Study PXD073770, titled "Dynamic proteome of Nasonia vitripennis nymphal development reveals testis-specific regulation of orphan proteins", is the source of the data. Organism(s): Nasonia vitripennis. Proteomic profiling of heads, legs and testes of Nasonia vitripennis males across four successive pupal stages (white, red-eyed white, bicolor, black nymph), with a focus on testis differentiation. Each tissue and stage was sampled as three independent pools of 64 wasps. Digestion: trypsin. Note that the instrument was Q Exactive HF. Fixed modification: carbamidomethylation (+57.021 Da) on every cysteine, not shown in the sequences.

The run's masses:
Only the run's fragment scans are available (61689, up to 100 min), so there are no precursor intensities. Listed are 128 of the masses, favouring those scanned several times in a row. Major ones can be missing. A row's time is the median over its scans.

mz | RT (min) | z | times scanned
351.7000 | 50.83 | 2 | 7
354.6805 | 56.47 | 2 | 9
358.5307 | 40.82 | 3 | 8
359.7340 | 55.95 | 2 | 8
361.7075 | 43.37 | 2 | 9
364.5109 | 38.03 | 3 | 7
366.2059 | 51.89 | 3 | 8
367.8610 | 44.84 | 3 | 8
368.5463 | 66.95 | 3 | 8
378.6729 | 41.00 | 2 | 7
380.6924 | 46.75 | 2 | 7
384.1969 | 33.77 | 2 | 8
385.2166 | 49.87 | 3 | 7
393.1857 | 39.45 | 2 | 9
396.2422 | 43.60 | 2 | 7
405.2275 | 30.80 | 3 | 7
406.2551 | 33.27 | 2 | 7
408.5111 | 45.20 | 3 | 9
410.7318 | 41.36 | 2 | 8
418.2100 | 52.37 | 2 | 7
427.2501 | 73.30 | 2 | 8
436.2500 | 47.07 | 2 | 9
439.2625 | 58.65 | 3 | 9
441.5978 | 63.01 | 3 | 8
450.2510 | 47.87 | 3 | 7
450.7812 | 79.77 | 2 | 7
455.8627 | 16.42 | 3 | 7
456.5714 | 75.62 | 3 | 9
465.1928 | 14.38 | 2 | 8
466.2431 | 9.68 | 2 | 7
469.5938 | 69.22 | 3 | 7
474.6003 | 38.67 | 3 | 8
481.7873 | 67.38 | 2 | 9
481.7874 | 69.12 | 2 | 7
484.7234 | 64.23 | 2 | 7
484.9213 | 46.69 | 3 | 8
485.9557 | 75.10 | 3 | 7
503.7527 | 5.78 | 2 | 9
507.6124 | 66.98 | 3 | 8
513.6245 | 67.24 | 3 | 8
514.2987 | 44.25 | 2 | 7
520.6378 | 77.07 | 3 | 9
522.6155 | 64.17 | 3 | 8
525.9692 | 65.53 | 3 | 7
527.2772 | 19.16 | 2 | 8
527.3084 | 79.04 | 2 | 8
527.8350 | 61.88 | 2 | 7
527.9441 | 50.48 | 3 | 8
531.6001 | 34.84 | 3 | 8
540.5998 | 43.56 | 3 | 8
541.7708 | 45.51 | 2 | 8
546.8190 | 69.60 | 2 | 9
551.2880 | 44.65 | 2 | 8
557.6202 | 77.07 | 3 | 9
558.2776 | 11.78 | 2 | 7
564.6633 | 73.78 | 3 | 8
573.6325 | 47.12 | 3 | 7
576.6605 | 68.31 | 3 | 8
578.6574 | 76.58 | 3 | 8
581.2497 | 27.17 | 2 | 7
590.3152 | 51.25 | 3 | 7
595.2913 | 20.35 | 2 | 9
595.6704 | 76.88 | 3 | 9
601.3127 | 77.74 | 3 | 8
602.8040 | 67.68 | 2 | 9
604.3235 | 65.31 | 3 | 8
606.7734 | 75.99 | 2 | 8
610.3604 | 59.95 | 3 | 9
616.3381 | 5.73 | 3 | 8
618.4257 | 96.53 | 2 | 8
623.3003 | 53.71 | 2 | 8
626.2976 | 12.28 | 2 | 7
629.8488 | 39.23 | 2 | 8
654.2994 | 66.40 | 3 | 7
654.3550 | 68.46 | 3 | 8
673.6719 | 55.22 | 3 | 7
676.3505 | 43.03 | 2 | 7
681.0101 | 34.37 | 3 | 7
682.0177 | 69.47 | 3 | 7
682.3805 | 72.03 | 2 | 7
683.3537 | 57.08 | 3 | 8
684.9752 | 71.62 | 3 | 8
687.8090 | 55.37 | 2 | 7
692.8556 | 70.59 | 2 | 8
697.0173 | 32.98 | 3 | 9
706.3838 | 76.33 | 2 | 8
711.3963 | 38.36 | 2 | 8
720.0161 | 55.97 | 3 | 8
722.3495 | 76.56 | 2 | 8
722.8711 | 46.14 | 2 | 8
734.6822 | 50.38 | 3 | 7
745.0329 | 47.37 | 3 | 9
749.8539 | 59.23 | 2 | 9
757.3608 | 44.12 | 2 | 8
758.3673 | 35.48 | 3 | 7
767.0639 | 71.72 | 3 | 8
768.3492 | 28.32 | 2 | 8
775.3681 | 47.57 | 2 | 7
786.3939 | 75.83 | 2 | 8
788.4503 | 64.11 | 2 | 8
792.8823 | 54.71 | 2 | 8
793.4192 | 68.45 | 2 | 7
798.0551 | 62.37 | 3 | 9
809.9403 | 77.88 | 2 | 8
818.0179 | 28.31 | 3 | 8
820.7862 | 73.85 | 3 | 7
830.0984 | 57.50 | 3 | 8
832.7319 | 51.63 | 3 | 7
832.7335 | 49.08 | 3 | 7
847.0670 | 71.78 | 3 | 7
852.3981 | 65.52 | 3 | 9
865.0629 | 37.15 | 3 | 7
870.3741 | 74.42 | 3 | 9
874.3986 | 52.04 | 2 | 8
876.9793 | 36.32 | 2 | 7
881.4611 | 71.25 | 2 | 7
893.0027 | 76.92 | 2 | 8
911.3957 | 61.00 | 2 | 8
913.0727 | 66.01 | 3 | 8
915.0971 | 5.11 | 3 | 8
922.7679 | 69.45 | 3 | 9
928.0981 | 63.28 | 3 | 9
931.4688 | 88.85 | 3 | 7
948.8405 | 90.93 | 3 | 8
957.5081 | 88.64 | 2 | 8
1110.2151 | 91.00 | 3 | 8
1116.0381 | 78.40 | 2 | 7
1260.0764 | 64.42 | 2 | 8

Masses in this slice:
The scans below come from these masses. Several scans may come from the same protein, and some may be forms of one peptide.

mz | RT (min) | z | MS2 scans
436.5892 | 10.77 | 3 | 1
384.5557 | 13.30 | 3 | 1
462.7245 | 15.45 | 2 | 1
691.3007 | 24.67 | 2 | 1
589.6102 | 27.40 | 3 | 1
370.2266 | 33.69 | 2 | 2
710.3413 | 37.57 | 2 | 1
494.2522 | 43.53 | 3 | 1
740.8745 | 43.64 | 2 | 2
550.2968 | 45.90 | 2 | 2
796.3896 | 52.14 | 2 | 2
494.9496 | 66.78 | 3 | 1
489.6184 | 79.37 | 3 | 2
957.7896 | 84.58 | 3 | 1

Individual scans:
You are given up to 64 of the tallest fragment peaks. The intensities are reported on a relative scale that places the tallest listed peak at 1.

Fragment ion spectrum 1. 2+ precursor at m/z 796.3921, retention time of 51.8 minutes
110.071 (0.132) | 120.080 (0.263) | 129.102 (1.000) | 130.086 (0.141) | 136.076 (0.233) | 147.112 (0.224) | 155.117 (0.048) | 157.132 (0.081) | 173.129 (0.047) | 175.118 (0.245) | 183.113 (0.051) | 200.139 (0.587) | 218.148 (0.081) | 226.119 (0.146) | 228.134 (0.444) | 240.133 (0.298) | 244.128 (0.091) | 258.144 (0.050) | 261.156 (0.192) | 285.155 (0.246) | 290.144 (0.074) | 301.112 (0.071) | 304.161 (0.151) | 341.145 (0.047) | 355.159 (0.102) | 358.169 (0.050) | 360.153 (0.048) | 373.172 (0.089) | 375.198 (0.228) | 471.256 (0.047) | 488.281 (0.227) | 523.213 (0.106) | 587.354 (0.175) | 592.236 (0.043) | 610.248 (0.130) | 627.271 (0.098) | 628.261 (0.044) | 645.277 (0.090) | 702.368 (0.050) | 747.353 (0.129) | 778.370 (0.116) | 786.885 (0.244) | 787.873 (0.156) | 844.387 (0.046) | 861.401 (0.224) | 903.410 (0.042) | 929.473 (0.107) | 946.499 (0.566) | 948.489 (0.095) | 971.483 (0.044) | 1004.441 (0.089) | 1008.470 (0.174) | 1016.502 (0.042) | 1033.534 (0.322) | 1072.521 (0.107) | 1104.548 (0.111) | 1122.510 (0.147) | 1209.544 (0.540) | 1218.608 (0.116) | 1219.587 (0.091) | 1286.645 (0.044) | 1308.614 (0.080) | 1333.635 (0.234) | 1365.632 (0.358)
Fragment assignments: 147.112 -> y1, 261.156 -> y2, 375.198 -> y3, 488.281 -> y4, 587.354 -> y5, 702.368 -> y6, 946.499 -> y8, 1033.534 -> y9, 1104.548 -> y10, 1218.608 -> y11, 1333.635 -> y12, 258.144 -> b2, 373.172 -> b3, 645.277 -> b6, 1004.441 -> b9, 129.102 -> y1-H2O, 130.086 -> y1-NH3, 244.128 -> y2-NH3, 358.169 -> y3-NH3, 471.256 -> y4-NH3, 929.473 -> y8-NH3, 1016.502 -> y9-NH3, 240.133 -> b2-H2O, 355.159 -> b3-H2O, 627.271 -> b6-H2O, 628.261 -> b6-NH3, 786.885 -> precursor-H2O++, 200.139 -> internal-LN-CO, 228.134 -> internal-LN, 301.112 -> internal-DNA, 360.153 -> internal-PFD, 120.080 -> imm. F
Proposed peptides:
* EKDNASPFDVLNNK picked at isotope +1 (99%)
Source protein: AAA+ ATPase domain-containing protein (A0A7M7QEI5)

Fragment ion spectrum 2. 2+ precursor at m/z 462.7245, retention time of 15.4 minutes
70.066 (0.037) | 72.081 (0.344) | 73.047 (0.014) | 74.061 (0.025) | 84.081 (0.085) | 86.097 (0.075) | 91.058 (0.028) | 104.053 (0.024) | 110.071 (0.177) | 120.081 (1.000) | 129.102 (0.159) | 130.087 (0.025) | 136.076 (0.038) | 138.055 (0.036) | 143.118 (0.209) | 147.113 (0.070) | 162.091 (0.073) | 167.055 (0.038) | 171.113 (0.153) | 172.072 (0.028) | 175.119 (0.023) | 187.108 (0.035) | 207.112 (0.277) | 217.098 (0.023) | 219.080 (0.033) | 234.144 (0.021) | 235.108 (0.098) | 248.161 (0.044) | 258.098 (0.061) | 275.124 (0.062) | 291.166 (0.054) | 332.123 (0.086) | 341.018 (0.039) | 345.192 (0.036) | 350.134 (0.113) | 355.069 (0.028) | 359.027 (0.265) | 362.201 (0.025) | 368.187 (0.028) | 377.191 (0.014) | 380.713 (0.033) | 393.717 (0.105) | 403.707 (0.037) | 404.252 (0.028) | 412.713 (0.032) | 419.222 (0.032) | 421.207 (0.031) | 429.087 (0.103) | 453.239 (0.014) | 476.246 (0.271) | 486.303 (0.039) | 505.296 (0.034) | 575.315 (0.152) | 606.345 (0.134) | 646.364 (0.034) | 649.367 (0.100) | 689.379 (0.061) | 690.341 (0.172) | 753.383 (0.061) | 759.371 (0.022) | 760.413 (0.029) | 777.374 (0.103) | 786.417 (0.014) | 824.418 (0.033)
Fragment assignments: 147.113 -> y1, 248.161 -> y2, 362.201 -> y3, 419.222 -> y4, 476.246 -> y5, 575.315 -> y6, 690.341 -> y7, 777.374 -> y8, 235.108 -> b2, 350.134 -> b3, 129.102 -> y1-H2O, 130.087 -> y1-NH3, 759.371 -> y8-H2O, 217.098 -> b2-H2O, 332.123 -> b3-H2O, 207.112 -> a2, 172.072 -> internal-GN, 72.081 -> imm. V, 74.061 -> imm. T, 84.081 -> imm. K-NH3, 120.081 -> imm. F
Proposed peptides:
* FSDVGGNTK (99%)
Source protein: AAA+ ATPase domain-containing protein (A0A7M7QEI5)
Looks chimeric with: VAM(+15.99)TTLGSK (2+, m/z 462.25): 171.113 -> b2, 234.144 -> y2, 291.166 -> y3, 404.252 -> y4, 505.296 -> y5, 606.345 -> y6, 753.383 -> y7, 824.418 -> y8

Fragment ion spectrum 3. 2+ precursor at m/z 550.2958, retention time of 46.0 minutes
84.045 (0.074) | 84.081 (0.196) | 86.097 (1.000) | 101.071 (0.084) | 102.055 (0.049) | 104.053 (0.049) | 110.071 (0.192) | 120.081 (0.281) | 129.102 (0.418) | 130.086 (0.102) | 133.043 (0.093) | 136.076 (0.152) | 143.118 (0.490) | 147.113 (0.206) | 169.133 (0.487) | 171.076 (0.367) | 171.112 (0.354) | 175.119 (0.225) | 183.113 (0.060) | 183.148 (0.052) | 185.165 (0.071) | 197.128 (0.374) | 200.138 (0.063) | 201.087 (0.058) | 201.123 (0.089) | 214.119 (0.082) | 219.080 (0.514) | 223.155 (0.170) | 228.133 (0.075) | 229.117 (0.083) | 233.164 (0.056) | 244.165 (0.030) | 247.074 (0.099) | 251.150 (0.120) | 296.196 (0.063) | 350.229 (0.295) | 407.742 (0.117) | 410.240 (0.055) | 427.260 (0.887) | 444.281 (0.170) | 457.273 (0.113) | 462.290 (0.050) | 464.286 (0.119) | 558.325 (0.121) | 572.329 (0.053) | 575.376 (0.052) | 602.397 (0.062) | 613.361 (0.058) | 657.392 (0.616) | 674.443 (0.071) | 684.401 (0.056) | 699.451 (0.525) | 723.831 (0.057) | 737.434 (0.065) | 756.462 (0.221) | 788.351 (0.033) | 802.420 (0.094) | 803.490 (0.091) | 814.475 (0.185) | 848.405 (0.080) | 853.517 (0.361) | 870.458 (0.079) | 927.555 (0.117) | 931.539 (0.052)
Fragment assignments: 147.113 -> y1, 444.281 -> y4, 558.325 -> y5, 657.392 -> y6, 756.462 -> y7, 853.517 -> y8, 427.260 -> y8++, 247.074 -> b2, 129.102 -> y1-H2O, 130.086 -> y1-NH3, 219.080 -> a2, 296.196 -> internal-PVV, 410.240 -> internal-PVVN, 84.081 -> imm. K-NH3, 104.053 -> imm. M
Proposed peptides:
* DMPVVNPTVK (99%)
Source protein: AAA+ ATPase domain-containing protein (A0A7M7QEI5)

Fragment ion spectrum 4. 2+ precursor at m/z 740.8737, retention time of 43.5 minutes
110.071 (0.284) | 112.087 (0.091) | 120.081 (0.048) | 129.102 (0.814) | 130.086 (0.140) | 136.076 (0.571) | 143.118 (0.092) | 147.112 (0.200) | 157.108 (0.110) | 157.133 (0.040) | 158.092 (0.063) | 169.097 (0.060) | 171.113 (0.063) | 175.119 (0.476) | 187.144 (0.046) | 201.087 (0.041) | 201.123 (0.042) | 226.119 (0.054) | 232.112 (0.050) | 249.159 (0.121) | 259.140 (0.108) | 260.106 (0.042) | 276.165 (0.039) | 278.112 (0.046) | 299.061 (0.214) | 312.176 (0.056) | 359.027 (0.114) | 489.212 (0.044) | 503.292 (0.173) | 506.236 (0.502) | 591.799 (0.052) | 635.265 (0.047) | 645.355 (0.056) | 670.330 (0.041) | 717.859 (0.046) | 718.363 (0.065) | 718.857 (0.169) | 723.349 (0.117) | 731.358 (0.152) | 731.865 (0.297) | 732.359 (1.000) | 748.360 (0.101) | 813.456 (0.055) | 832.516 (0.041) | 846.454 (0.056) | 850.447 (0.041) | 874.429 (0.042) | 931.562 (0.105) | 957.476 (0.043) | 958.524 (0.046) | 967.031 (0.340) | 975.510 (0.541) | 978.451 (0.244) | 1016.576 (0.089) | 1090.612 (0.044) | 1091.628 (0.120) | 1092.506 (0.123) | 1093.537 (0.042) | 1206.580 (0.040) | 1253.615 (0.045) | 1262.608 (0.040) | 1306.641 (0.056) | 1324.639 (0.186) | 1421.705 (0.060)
Fragment assignments: 175.119 -> y1, 276.165 -> y2, 503.292 -> y4, 846.454 -> y7, 975.510 -> y8, 1253.615 -> y10, 1324.639 -> y11, 506.236 -> b4, 748.360 -> b6, 978.451 -> b8, 1092.506 -> b9, 1306.641 -> b11, 157.108 -> y1-H2O, 158.092 -> y1-NH3, 259.140 -> y2-NH3, 489.212 -> b4-NH3, 731.865 -> precursor-H2O++, 732.359 -> precursor-NH3++, 112.087 -> imm. R-NH3, 136.076 -> imm. Y
Proposed peptides:
* RAYDEITENLTR (99%)
Source protein: AAA+ ATPase domain-containing protein (A0A7M7QEI5)

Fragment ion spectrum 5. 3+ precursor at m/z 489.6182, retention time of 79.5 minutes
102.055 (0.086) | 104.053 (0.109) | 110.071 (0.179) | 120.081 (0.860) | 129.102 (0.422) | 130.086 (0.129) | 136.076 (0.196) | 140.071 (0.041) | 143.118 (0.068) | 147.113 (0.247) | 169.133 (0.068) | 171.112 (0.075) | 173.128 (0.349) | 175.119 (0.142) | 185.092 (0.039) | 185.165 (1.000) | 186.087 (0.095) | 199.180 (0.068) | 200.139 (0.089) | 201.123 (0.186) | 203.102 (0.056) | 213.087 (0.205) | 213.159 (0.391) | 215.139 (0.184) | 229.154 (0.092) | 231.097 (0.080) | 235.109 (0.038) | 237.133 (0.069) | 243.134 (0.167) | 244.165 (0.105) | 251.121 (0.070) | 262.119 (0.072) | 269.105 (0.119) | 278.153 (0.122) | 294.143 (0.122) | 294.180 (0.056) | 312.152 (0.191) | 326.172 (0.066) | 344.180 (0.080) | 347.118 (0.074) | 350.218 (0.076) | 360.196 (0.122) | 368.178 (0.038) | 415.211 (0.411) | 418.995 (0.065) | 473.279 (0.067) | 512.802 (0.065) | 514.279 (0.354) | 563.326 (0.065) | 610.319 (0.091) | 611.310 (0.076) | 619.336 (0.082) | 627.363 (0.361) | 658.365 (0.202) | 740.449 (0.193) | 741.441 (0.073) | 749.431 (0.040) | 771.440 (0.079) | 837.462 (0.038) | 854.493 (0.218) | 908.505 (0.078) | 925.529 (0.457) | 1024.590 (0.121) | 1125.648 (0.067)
Fragment assignments: 147.113 -> y1, 278.153 -> y2, 415.211 -> y3, 514.279 -> y4, 627.363 -> y5, 740.449 -> y6, 854.493 -> y7, 925.529 -> y8, 1024.590 -> y9, 512.802 -> y9++, 1125.648 -> y10, 563.326 -> y10++, 213.159 -> b2, 129.102 -> y1-H2O, 130.086 -> y1-NH3, 837.462 -> y7-NH3, 908.505 -> y8-NH3, 619.336 -> y11-NH3++, 185.165 -> a2, 143.118 -> internal-VA-CO, 171.112 -> internal-VA, 173.128 -> internal-TV-CO, 186.087 -> internal-AN, 201.123 -> internal-TV, 203.102 -> internal-ET-CO, 213.087 -> internal-ET-H2O, 215.139 -> internal-LE-CO, 231.097 -> internal-ET, 237.133 -> internal-VH, 243.134 -> internal-LE, 269.105 -> internal-HM, 326.172 -> internal-LET-H2O, 344.180 -> internal-LET, 350.218 -> internal-LVH, 102.055 -> imm. E, 104.053 -> imm. M, 110.071 -> imm. H
Proposed peptides:
* VLETVANLLVHMK (99%)
Source protein: AAA+ ATPase domain-containing protein (A0A7M7QEI5)

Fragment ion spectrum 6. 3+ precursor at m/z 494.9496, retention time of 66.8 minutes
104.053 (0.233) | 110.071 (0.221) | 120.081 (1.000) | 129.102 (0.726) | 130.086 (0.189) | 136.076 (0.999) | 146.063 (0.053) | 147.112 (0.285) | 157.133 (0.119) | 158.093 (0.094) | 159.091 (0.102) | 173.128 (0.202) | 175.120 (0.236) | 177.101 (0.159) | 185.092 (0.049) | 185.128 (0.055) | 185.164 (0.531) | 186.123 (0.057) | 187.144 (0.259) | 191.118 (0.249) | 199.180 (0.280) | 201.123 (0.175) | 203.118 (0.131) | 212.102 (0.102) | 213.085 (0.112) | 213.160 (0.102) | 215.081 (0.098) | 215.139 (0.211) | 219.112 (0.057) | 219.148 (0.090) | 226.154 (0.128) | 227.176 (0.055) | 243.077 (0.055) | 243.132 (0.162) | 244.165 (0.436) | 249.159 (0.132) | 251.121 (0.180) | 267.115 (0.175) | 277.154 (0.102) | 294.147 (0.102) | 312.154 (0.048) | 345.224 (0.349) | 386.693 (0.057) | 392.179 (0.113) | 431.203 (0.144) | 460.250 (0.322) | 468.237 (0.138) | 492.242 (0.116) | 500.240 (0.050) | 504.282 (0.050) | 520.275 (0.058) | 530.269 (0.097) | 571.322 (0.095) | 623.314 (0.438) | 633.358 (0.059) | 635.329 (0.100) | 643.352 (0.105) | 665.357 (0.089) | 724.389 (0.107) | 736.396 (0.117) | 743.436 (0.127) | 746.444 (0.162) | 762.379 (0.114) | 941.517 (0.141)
Compared with scan 5, this peptide measures about 15.99 Da heavier. Recurring here: scan 5's b2 and y1. Shifted by that mass: that scan's y2 to 294.147, y3 to 431.203, y4 to 530.269, y5 to 643.352, y8 to 941.517.
Fragment assignments: 147.112 -> y1, 294.147 -> y2, 431.203 -> y3, 530.269 -> y4, 643.352 -> y5, 941.517 -> y8, 571.322 -> y10++, 213.160 -> b2, 129.102 -> y1-H2O, 130.086 -> y1-NH3, 185.164 -> a2, 104.053 -> imm. M, 110.071 -> imm. H
Proposed peptides:
* VLETVANLLVHM(+15.99)K (99%)
Source protein: AAA+ ATPase domain-containing protein (A0A7M7QEI5)

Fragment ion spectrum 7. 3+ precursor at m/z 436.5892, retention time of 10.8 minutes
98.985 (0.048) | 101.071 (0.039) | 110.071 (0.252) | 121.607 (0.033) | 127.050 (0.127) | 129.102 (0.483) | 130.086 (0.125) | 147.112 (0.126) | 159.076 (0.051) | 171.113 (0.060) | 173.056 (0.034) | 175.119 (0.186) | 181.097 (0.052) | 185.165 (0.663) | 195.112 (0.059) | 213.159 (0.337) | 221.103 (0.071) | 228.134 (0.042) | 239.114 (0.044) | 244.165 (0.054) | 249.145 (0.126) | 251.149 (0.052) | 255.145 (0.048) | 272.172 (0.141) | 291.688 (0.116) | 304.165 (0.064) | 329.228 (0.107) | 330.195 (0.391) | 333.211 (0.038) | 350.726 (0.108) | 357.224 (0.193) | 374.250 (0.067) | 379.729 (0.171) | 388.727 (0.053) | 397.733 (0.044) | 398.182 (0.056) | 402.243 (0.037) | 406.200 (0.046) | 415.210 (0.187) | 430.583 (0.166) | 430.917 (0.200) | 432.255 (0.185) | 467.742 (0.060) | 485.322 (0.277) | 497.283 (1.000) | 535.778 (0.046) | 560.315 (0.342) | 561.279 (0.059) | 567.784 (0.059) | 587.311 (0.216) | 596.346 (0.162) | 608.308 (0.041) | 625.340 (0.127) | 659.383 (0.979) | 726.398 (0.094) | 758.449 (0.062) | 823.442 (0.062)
Fragment assignments: 175.119 -> y1, 272.172 -> y2, 497.283 -> y4, 249.145 -> y4++, 625.340 -> y5, 823.442 -> y7, 357.224 -> b3, 485.322 -> b4, 291.688 -> b5++, 255.145 -> y2-NH3, 333.211 -> b6-H2O++, 397.733 -> b7-NH3++, 329.228 -> a3, 430.583 -> precursor-H2O+++, 430.917 -> precursor-NH3+++, 101.071 -> imm. Q
Proposed peptides:
* RSIKPTQPQPR (99%)
Source protein: AAA+ ATPase domain-containing protein (A0A7M7QEI5)

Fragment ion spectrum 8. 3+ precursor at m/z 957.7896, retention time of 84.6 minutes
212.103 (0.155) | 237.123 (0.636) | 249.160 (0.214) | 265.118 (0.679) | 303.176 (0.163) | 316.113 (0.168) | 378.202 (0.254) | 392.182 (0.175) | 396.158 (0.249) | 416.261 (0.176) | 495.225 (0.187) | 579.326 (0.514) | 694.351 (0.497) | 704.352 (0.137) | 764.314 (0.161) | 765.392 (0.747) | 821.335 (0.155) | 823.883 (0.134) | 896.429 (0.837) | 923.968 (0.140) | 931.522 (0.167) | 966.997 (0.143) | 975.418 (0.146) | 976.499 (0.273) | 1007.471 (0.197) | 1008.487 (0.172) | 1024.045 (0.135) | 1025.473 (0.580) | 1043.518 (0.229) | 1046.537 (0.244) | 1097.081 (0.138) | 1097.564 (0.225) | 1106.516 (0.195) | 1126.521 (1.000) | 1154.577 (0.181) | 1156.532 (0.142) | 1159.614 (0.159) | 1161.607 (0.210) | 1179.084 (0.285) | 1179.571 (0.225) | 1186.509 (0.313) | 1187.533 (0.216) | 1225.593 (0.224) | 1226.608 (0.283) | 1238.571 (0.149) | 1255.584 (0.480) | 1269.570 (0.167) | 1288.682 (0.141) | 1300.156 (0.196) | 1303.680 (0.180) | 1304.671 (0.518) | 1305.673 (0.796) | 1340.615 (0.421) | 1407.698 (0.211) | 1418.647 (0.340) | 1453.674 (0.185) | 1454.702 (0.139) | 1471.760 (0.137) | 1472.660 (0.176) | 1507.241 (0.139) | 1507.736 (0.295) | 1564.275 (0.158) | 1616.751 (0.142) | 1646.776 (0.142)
Fragment assignments: 303.176 -> y2, 416.261 -> y3, 579.326 -> y4, 694.351 -> y5, 765.392 -> y6, 896.429 -> y7, 1025.473 -> y8, 1126.521 -> y9, 1225.593 -> y10, 1340.615 -> y11, 1616.751 -> y13, 265.118 -> b2, 378.202 -> b3, 1255.584 -> b10, 1418.647 -> b11, 823.883 -> b13++, 237.123 -> a2, 392.182 -> internal-YID
Proposed peptides:
* TYLYENEDKVYIDVTEMADYLQR (99%)
Source protein: AAA+ ATPase domain-containing protein (A0A7M7QEI5)

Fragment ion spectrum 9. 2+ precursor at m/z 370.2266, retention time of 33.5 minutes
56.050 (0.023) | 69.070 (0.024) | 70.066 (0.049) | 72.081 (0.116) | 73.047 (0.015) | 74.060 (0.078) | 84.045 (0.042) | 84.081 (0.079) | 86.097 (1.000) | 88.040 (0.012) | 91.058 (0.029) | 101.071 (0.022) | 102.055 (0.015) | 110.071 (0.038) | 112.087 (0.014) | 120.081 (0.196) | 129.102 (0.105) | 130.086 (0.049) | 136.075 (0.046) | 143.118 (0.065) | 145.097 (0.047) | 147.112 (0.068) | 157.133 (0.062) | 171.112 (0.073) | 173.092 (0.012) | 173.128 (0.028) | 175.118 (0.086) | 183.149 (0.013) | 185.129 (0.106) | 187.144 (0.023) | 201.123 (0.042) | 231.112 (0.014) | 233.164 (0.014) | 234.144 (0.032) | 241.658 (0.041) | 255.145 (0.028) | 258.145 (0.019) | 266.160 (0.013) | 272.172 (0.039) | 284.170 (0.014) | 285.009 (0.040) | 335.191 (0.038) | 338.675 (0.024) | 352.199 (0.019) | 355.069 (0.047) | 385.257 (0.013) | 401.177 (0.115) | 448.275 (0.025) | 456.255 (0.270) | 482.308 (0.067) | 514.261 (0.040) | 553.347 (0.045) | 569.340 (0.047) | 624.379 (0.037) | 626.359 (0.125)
Fragment assignments: 175.118 -> y1, 272.172 -> y2, 456.255 -> y4, 569.340 -> y5, 626.359 -> y6, 171.112 -> b2, 255.145 -> y2-NH3, 352.199 -> y3-NH3, 143.118 -> a2, 173.128 -> internal-IS-CO, 201.123 -> internal-IS, 258.145 -> internal-GIS, 70.066 -> imm. P, 86.097 -> imm. L/I, 112.087 -> imm. R-NH3
Proposed peptides:
* LGISPPR (99%)
Source protein: AAA+ ATPase domain-containing protein (A0A7M7QEI5)
Looks chimeric with: REDLFITSK (3+, m/z 370.20): 147.112 -> y1, 234.144 -> y2, 335.191 -> y3, 401.177 -> b3, 448.275 -> y4, 514.261 -> b4

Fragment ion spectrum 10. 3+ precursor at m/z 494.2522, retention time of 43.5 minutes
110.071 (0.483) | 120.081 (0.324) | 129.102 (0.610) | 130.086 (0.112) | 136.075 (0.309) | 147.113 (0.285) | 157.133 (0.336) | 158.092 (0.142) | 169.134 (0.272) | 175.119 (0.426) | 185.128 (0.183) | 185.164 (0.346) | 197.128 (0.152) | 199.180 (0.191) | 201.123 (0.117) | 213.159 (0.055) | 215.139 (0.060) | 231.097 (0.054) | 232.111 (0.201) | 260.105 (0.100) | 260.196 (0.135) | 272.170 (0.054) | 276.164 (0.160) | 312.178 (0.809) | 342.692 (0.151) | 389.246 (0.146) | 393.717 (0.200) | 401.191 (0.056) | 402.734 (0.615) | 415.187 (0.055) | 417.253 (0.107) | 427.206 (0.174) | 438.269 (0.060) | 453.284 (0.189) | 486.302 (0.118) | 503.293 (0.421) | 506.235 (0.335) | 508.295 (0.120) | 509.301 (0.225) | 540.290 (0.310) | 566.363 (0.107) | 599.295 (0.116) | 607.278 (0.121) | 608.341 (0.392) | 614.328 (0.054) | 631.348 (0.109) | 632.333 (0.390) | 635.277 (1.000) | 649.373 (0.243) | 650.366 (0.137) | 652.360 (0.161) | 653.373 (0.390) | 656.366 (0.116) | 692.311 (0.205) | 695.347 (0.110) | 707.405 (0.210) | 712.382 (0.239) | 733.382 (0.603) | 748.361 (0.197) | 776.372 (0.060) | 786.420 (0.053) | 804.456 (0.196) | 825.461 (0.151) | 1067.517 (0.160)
Same neutral mass as scan 4, in a different charge state and at about the same time. Recurring here: scan 4's b4, b6, y1, y2 and y4.
Fragment assignments: 175.119 -> y1, 276.164 -> y2, 389.246 -> y3, 503.293 -> y4, 632.333 -> y5, 733.382 -> y6, 506.235 -> b4, 635.277 -> b5, 748.361 -> b6, 158.092 -> y1-NH3, 614.328 -> y5-H2O, 607.278 -> a5, 136.075 -> imm. Y
Proposed peptides:
* RAYDEITENLTR (99%)
Source protein: AAA+ ATPase domain-containing protein (A0A7M7QEI5)
Looks chimeric with: CVKPGGLLLIDHR (3+, m/z 493.28): 260.105 -> b2, 312.178 -> y2, 427.206 -> y3, 540.290 -> y4, 599.295 -> b6, 653.373 -> y5, 712.382 -> b7, 825.461 -> b8

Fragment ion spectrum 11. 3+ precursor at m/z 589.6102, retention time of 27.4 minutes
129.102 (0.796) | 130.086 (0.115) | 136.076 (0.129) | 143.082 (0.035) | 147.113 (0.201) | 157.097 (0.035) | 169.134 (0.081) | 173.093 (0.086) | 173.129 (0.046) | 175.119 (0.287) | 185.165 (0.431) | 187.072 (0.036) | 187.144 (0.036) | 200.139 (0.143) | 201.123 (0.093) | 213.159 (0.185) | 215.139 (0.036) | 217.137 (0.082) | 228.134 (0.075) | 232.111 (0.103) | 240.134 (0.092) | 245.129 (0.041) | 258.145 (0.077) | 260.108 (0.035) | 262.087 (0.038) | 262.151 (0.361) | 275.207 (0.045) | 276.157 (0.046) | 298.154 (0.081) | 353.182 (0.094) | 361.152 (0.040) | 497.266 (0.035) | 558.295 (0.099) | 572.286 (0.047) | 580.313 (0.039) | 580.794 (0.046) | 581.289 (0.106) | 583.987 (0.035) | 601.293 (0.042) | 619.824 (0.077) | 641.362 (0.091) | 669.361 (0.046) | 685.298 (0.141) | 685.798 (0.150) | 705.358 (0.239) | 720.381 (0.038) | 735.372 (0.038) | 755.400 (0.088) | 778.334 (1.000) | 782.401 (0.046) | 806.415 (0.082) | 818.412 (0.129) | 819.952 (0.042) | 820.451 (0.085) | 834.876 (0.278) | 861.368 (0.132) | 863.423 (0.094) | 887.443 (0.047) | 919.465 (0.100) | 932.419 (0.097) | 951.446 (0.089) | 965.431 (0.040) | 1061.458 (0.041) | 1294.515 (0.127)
Fragment assignments: 147.113 -> y1, 705.358 -> y6, 353.182 -> y6++, 601.293 -> b5, 861.368 -> b7, 932.419 -> b8, 1061.458 -> b9, 129.102 -> y1-H2O, 130.086 -> y1-NH3, 641.362 -> y6-CH4SO, 201.123 -> a2
Proposed peptides:
* LDRESMEAEPM(+15.99)QVSK picked at isotope +1 (75%)
Source protein: AAA+ ATPase domain-containing protein (A0A7M7QEI5), if the peptide is right

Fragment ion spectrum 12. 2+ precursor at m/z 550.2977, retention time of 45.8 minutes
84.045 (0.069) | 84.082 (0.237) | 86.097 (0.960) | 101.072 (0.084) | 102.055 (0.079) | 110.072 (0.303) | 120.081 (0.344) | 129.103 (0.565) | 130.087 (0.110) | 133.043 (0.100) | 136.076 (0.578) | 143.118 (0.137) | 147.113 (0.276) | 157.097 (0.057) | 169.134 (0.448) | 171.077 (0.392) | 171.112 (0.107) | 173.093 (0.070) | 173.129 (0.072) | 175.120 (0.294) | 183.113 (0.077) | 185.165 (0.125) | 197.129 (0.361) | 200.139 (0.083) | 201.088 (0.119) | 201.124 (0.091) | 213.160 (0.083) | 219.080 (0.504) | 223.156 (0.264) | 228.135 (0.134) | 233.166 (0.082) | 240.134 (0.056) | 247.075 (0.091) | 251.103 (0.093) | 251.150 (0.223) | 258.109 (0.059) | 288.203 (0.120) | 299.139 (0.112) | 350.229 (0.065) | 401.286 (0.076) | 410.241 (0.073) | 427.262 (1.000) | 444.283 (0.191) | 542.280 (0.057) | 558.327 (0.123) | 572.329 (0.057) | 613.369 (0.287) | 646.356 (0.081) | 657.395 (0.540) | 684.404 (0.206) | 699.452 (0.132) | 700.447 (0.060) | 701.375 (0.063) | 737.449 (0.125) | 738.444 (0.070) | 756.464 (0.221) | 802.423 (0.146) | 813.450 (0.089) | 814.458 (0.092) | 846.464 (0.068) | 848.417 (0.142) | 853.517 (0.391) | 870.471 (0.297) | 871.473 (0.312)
The same precursor as scan 3 and at about the same time. Shared peaks include that scan's b2, y1, y4, y5, y6, y7, y8 and y8++.
Fragment assignments: 147.113 -> y1, 444.283 -> y4, 558.327 -> y5, 657.395 -> y6, 756.464 -> y7, 853.517 -> y8, 427.262 -> y8++, 247.075 -> b2, 129.103 -> y1-H2O, 130.087 -> y1-NH3, 219.080 -> a2, 410.241 -> internal-PVVN, 84.082 -> imm. K-NH3
Proposed peptides:
* DMPVVNPTVK (90%)
Source protein: AAA+ ATPase domain-containing protein (A0A7M7QEI5)
Looks chimeric with: AGVGEAPDIIR (2+, m/z 549.30): 175.120 -> y1, 228.135 -> b3, 288.203 -> y2, 401.286 -> y3, 613.369 -> y5, 684.404 -> y6, 813.450 -> y7, 870.471 -> y8

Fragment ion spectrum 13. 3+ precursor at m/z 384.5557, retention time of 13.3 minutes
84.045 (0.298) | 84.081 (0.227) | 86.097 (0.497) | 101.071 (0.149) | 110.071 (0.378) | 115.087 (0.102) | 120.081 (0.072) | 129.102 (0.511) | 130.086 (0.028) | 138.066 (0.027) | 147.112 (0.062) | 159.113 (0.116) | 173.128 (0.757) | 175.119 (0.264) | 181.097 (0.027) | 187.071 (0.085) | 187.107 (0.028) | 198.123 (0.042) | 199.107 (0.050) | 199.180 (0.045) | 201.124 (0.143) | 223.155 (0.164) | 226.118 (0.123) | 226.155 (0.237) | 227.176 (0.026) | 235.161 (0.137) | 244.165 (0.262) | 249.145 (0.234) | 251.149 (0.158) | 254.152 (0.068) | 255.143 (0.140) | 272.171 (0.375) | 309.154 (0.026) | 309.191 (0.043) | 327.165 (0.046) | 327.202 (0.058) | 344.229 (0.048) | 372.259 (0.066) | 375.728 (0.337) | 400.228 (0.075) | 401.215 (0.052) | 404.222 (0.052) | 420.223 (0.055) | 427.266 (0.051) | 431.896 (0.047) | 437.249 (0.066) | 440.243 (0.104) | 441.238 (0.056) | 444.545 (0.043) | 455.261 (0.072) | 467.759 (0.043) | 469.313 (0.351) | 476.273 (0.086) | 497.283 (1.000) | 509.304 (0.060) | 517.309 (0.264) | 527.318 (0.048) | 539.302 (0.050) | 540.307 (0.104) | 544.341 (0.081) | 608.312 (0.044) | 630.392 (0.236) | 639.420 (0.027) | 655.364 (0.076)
Against scan 7, this peptide measures about 156.10 Da lighter. Recurring here: that scan's y1, y2, y4 and y4++. Moved by the same mass: scan 7's b3 to 201.124 (b2 here).
Fragment assignments: 175.119 -> y1, 272.171 -> y2, 400.228 -> y3, 497.283 -> y4, 249.145 -> y4++, 476.273 -> y8++, 201.124 -> b2, 527.318 -> b5, 255.143 -> y2-NH3, 608.312 -> y5-NH3, 467.759 -> y8-NH3++, 509.304 -> b5-H2O, 173.128 -> a2, 309.154 -> internal-PTQ-H2O, 309.191 -> internal-KPT-H2O, 327.165 -> internal-PTQ, 327.202 -> internal-KPT, 455.261 -> internal-KPTQ, 84.045 -> imm. Q-NH3, 84.081 -> imm. K-NH3, 86.097 -> imm. L/I, 101.071 -> imm. Q
Proposed peptides:
* SIKPTQPQPR (99%)
Source protein: AAA+ ATPase domain-containing protein (A0A7M7QEI5)

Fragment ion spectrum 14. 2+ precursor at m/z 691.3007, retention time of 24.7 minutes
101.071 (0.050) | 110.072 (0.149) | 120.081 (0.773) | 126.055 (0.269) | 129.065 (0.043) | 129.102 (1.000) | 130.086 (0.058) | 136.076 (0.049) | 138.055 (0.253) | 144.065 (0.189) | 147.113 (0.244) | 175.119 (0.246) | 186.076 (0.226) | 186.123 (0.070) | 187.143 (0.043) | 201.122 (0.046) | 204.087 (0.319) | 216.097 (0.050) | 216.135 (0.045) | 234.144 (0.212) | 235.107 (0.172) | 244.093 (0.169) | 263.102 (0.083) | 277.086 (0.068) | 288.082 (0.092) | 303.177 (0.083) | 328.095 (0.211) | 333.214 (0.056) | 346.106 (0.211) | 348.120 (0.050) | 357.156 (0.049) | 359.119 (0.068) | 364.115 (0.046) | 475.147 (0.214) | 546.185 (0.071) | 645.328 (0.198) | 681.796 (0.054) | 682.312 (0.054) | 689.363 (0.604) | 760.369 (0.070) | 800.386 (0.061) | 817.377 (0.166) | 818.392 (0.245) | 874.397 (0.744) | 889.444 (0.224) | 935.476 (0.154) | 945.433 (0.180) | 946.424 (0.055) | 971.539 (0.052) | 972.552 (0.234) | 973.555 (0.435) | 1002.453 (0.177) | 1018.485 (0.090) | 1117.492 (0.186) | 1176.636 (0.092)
Fragment assignments: 147.113 -> y1, 234.144 -> y2, 333.214 -> y3, 689.363 -> y6, 889.444 -> y8, 1018.485 -> y9, 364.115 -> b3, 129.102 -> y1-H2O, 130.086 -> y1-NH3, 216.135 -> y2-H2O, 346.106 -> b3-H2O, 475.147 -> b4-H2O, 546.185 -> b5-H2O, 348.120 -> internal-M(+15.99)EA, 357.156 -> internal-PMQ, 101.071 -> imm. Q
Proposed peptides:
* ESM(+15.99)EAEPMQVSK (99%)
Source protein: AAA+ ATPase domain-containing protein (A0A7M7QEI5)

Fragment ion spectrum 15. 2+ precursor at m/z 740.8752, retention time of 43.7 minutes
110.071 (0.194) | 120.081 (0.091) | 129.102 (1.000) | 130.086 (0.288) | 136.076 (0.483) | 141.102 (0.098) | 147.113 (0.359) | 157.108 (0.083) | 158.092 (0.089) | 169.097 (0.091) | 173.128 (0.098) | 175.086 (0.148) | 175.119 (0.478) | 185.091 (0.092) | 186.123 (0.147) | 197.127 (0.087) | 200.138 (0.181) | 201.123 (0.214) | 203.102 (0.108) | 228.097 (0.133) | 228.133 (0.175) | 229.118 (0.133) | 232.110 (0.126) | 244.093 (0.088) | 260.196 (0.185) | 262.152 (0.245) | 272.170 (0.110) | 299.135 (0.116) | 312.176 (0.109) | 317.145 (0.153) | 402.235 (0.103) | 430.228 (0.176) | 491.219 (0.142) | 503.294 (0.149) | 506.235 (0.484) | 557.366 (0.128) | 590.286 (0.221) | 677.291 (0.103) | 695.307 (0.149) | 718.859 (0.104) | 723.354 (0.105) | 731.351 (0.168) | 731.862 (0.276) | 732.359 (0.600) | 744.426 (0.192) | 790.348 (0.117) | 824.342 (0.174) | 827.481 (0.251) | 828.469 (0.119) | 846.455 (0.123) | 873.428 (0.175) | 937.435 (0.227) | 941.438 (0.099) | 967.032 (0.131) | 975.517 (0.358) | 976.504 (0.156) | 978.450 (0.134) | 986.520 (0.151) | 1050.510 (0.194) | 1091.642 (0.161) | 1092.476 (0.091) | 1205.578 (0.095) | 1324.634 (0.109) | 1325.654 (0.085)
The same neutral mass as scan 10, in a different charge state and at about the same time. The peaks in common include that scan's b4, y1 and y4.
Fragment assignments: 175.119 -> y1, 503.294 -> y4, 975.517 -> y8, 1324.634 -> y11, 506.235 -> b4, 978.450 -> b8, 1205.578 -> b10, 157.108 -> y1-H2O, 158.092 -> y1-NH3, 731.862 -> precursor-H2O++, 732.359 -> precursor-NH3++, 136.076 -> imm. Y
Proposed peptides:
* RAYDEITENLTR (99%)
Source protein: AAA+ ATPase domain-containing protein (A0A7M7QEI5)

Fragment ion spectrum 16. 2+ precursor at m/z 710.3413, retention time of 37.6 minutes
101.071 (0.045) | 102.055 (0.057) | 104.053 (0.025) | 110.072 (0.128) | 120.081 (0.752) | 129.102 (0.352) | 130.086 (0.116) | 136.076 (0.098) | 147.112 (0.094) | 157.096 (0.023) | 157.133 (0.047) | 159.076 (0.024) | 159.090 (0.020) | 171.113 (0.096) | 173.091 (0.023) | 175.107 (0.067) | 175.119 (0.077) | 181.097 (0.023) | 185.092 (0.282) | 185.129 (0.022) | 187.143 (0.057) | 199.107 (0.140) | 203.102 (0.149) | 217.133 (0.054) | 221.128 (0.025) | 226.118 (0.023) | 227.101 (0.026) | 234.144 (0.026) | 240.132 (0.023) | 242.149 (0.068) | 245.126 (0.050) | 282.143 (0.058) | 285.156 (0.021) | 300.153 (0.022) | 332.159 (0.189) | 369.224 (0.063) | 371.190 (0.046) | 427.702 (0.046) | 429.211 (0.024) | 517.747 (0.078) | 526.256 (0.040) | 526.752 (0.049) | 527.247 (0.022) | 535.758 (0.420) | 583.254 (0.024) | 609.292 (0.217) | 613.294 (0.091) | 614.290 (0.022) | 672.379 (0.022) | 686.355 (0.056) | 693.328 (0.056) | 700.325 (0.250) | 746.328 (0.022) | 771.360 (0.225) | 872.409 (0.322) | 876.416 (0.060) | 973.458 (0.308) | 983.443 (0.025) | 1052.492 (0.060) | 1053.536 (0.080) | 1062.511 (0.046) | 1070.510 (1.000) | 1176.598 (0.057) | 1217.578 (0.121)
Fragment assignments: 175.119 -> y1, 526.256 -> y4, 613.294 -> y5, 700.325 -> y6, 771.360 -> y7, 872.409 -> y8, 973.458 -> y9, 1070.510 -> y10, 535.758 -> y10++, 1217.578 -> y11, 609.292 -> y11++, 203.102 -> b2, 427.702 -> y8-H2O++, 1052.492 -> y10-H2O, 526.752 -> y10-H2O++, 527.247 -> y10-NH3++, 185.092 -> b2-H2O, 332.159 -> b3-H2O, 429.211 -> b4-H2O, 876.416 -> b9-H2O, 175.107 -> a2, 159.076 -> internal-AS, 171.113 -> internal-PT-CO, 173.091 -> internal-TA, 181.097 -> internal-PT-H2O, 199.107 -> internal-PT, 217.133 -> internal-FP-CO, 245.126 -> internal-FP, 282.143 -> internal-PTT-H2O, 300.153 -> internal-PTT, 371.190 -> internal-PTTA, 120.081 -> imm. F, 136.076 -> imm. Y
Proposed peptides:
* TTFPTTASSTSYR (99%)
Source protein: AAA+ ATPase domain-containing protein (A0A7M7QEI5)

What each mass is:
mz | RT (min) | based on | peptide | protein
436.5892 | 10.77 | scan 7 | RSIKPTQPQPR | AAA+ ATPase domain-containing protein (A0A7M7QEI5)
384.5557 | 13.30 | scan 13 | SIKPTQPQPR | AAA+ ATPase domain-containing protein (A0A7M7QEI5)
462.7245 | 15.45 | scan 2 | FSDVGGNTK | AAA+ ATPase domain-containing protein (A0A7M7QEI5)
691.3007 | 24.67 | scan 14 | ESM(+15.99)EAEPMQVSK | AAA+ ATPase domain-containing protein (A0A7M7QEI5)
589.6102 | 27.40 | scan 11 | LDRESMEAEPM(+15.99)QVSK picked at isotope +1 (uncertain) | AAA+ ATPase domain-containing protein (A0A7M7QEI5), if the peptide is right
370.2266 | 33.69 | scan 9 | LGISPPR | AAA+ ATPase domain-containing protein (A0A7M7QEI5)
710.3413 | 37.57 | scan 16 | TTFPTTASSTSYR | AAA+ ATPase domain-containing protein (A0A7M7QEI5)
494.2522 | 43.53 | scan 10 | RAYDEITENLTR | AAA+ ATPase domain-containing protein (A0A7M7QEI5)
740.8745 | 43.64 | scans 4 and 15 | RAYDEITENLTR | AAA+ ATPase domain-containing protein (A0A7M7QEI5)
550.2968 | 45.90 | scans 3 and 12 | DMPVVNPTVK | AAA+ ATPase domain-containing protein (A0A7M7QEI5)
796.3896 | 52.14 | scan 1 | EKDNASPFDVLNNK picked at isotope +1 | AAA+ ATPase domain-containing protein (A0A7M7QEI5)
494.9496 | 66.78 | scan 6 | VLETVANLLVHM(+15.99)K | AAA+ ATPase domain-containing protein (A0A7M7QEI5)
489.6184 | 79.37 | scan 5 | VLETVANLLVHMK | AAA+ ATPase domain-containing protein (A0A7M7QEI5)
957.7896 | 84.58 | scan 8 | TYLYENEDKVYIDVTEMADYLQR | AAA+ ATPase domain-containing protein (A0A7M7QEI5)

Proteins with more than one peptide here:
- Scans 1, 2, 3, 4, 5, 6, 7, 8, 9, 10, 12, 13, 14, 15 and 16: 11 peptides of AAA+ ATPase domain-containing protein (A0A7M7QEI5). These scans cover residues 29-39, 61-83, 102-113, 175-187, 191-202, 248-261, 266-297 and 305-311 of its 1033 residues. Scan 11 may belong here too.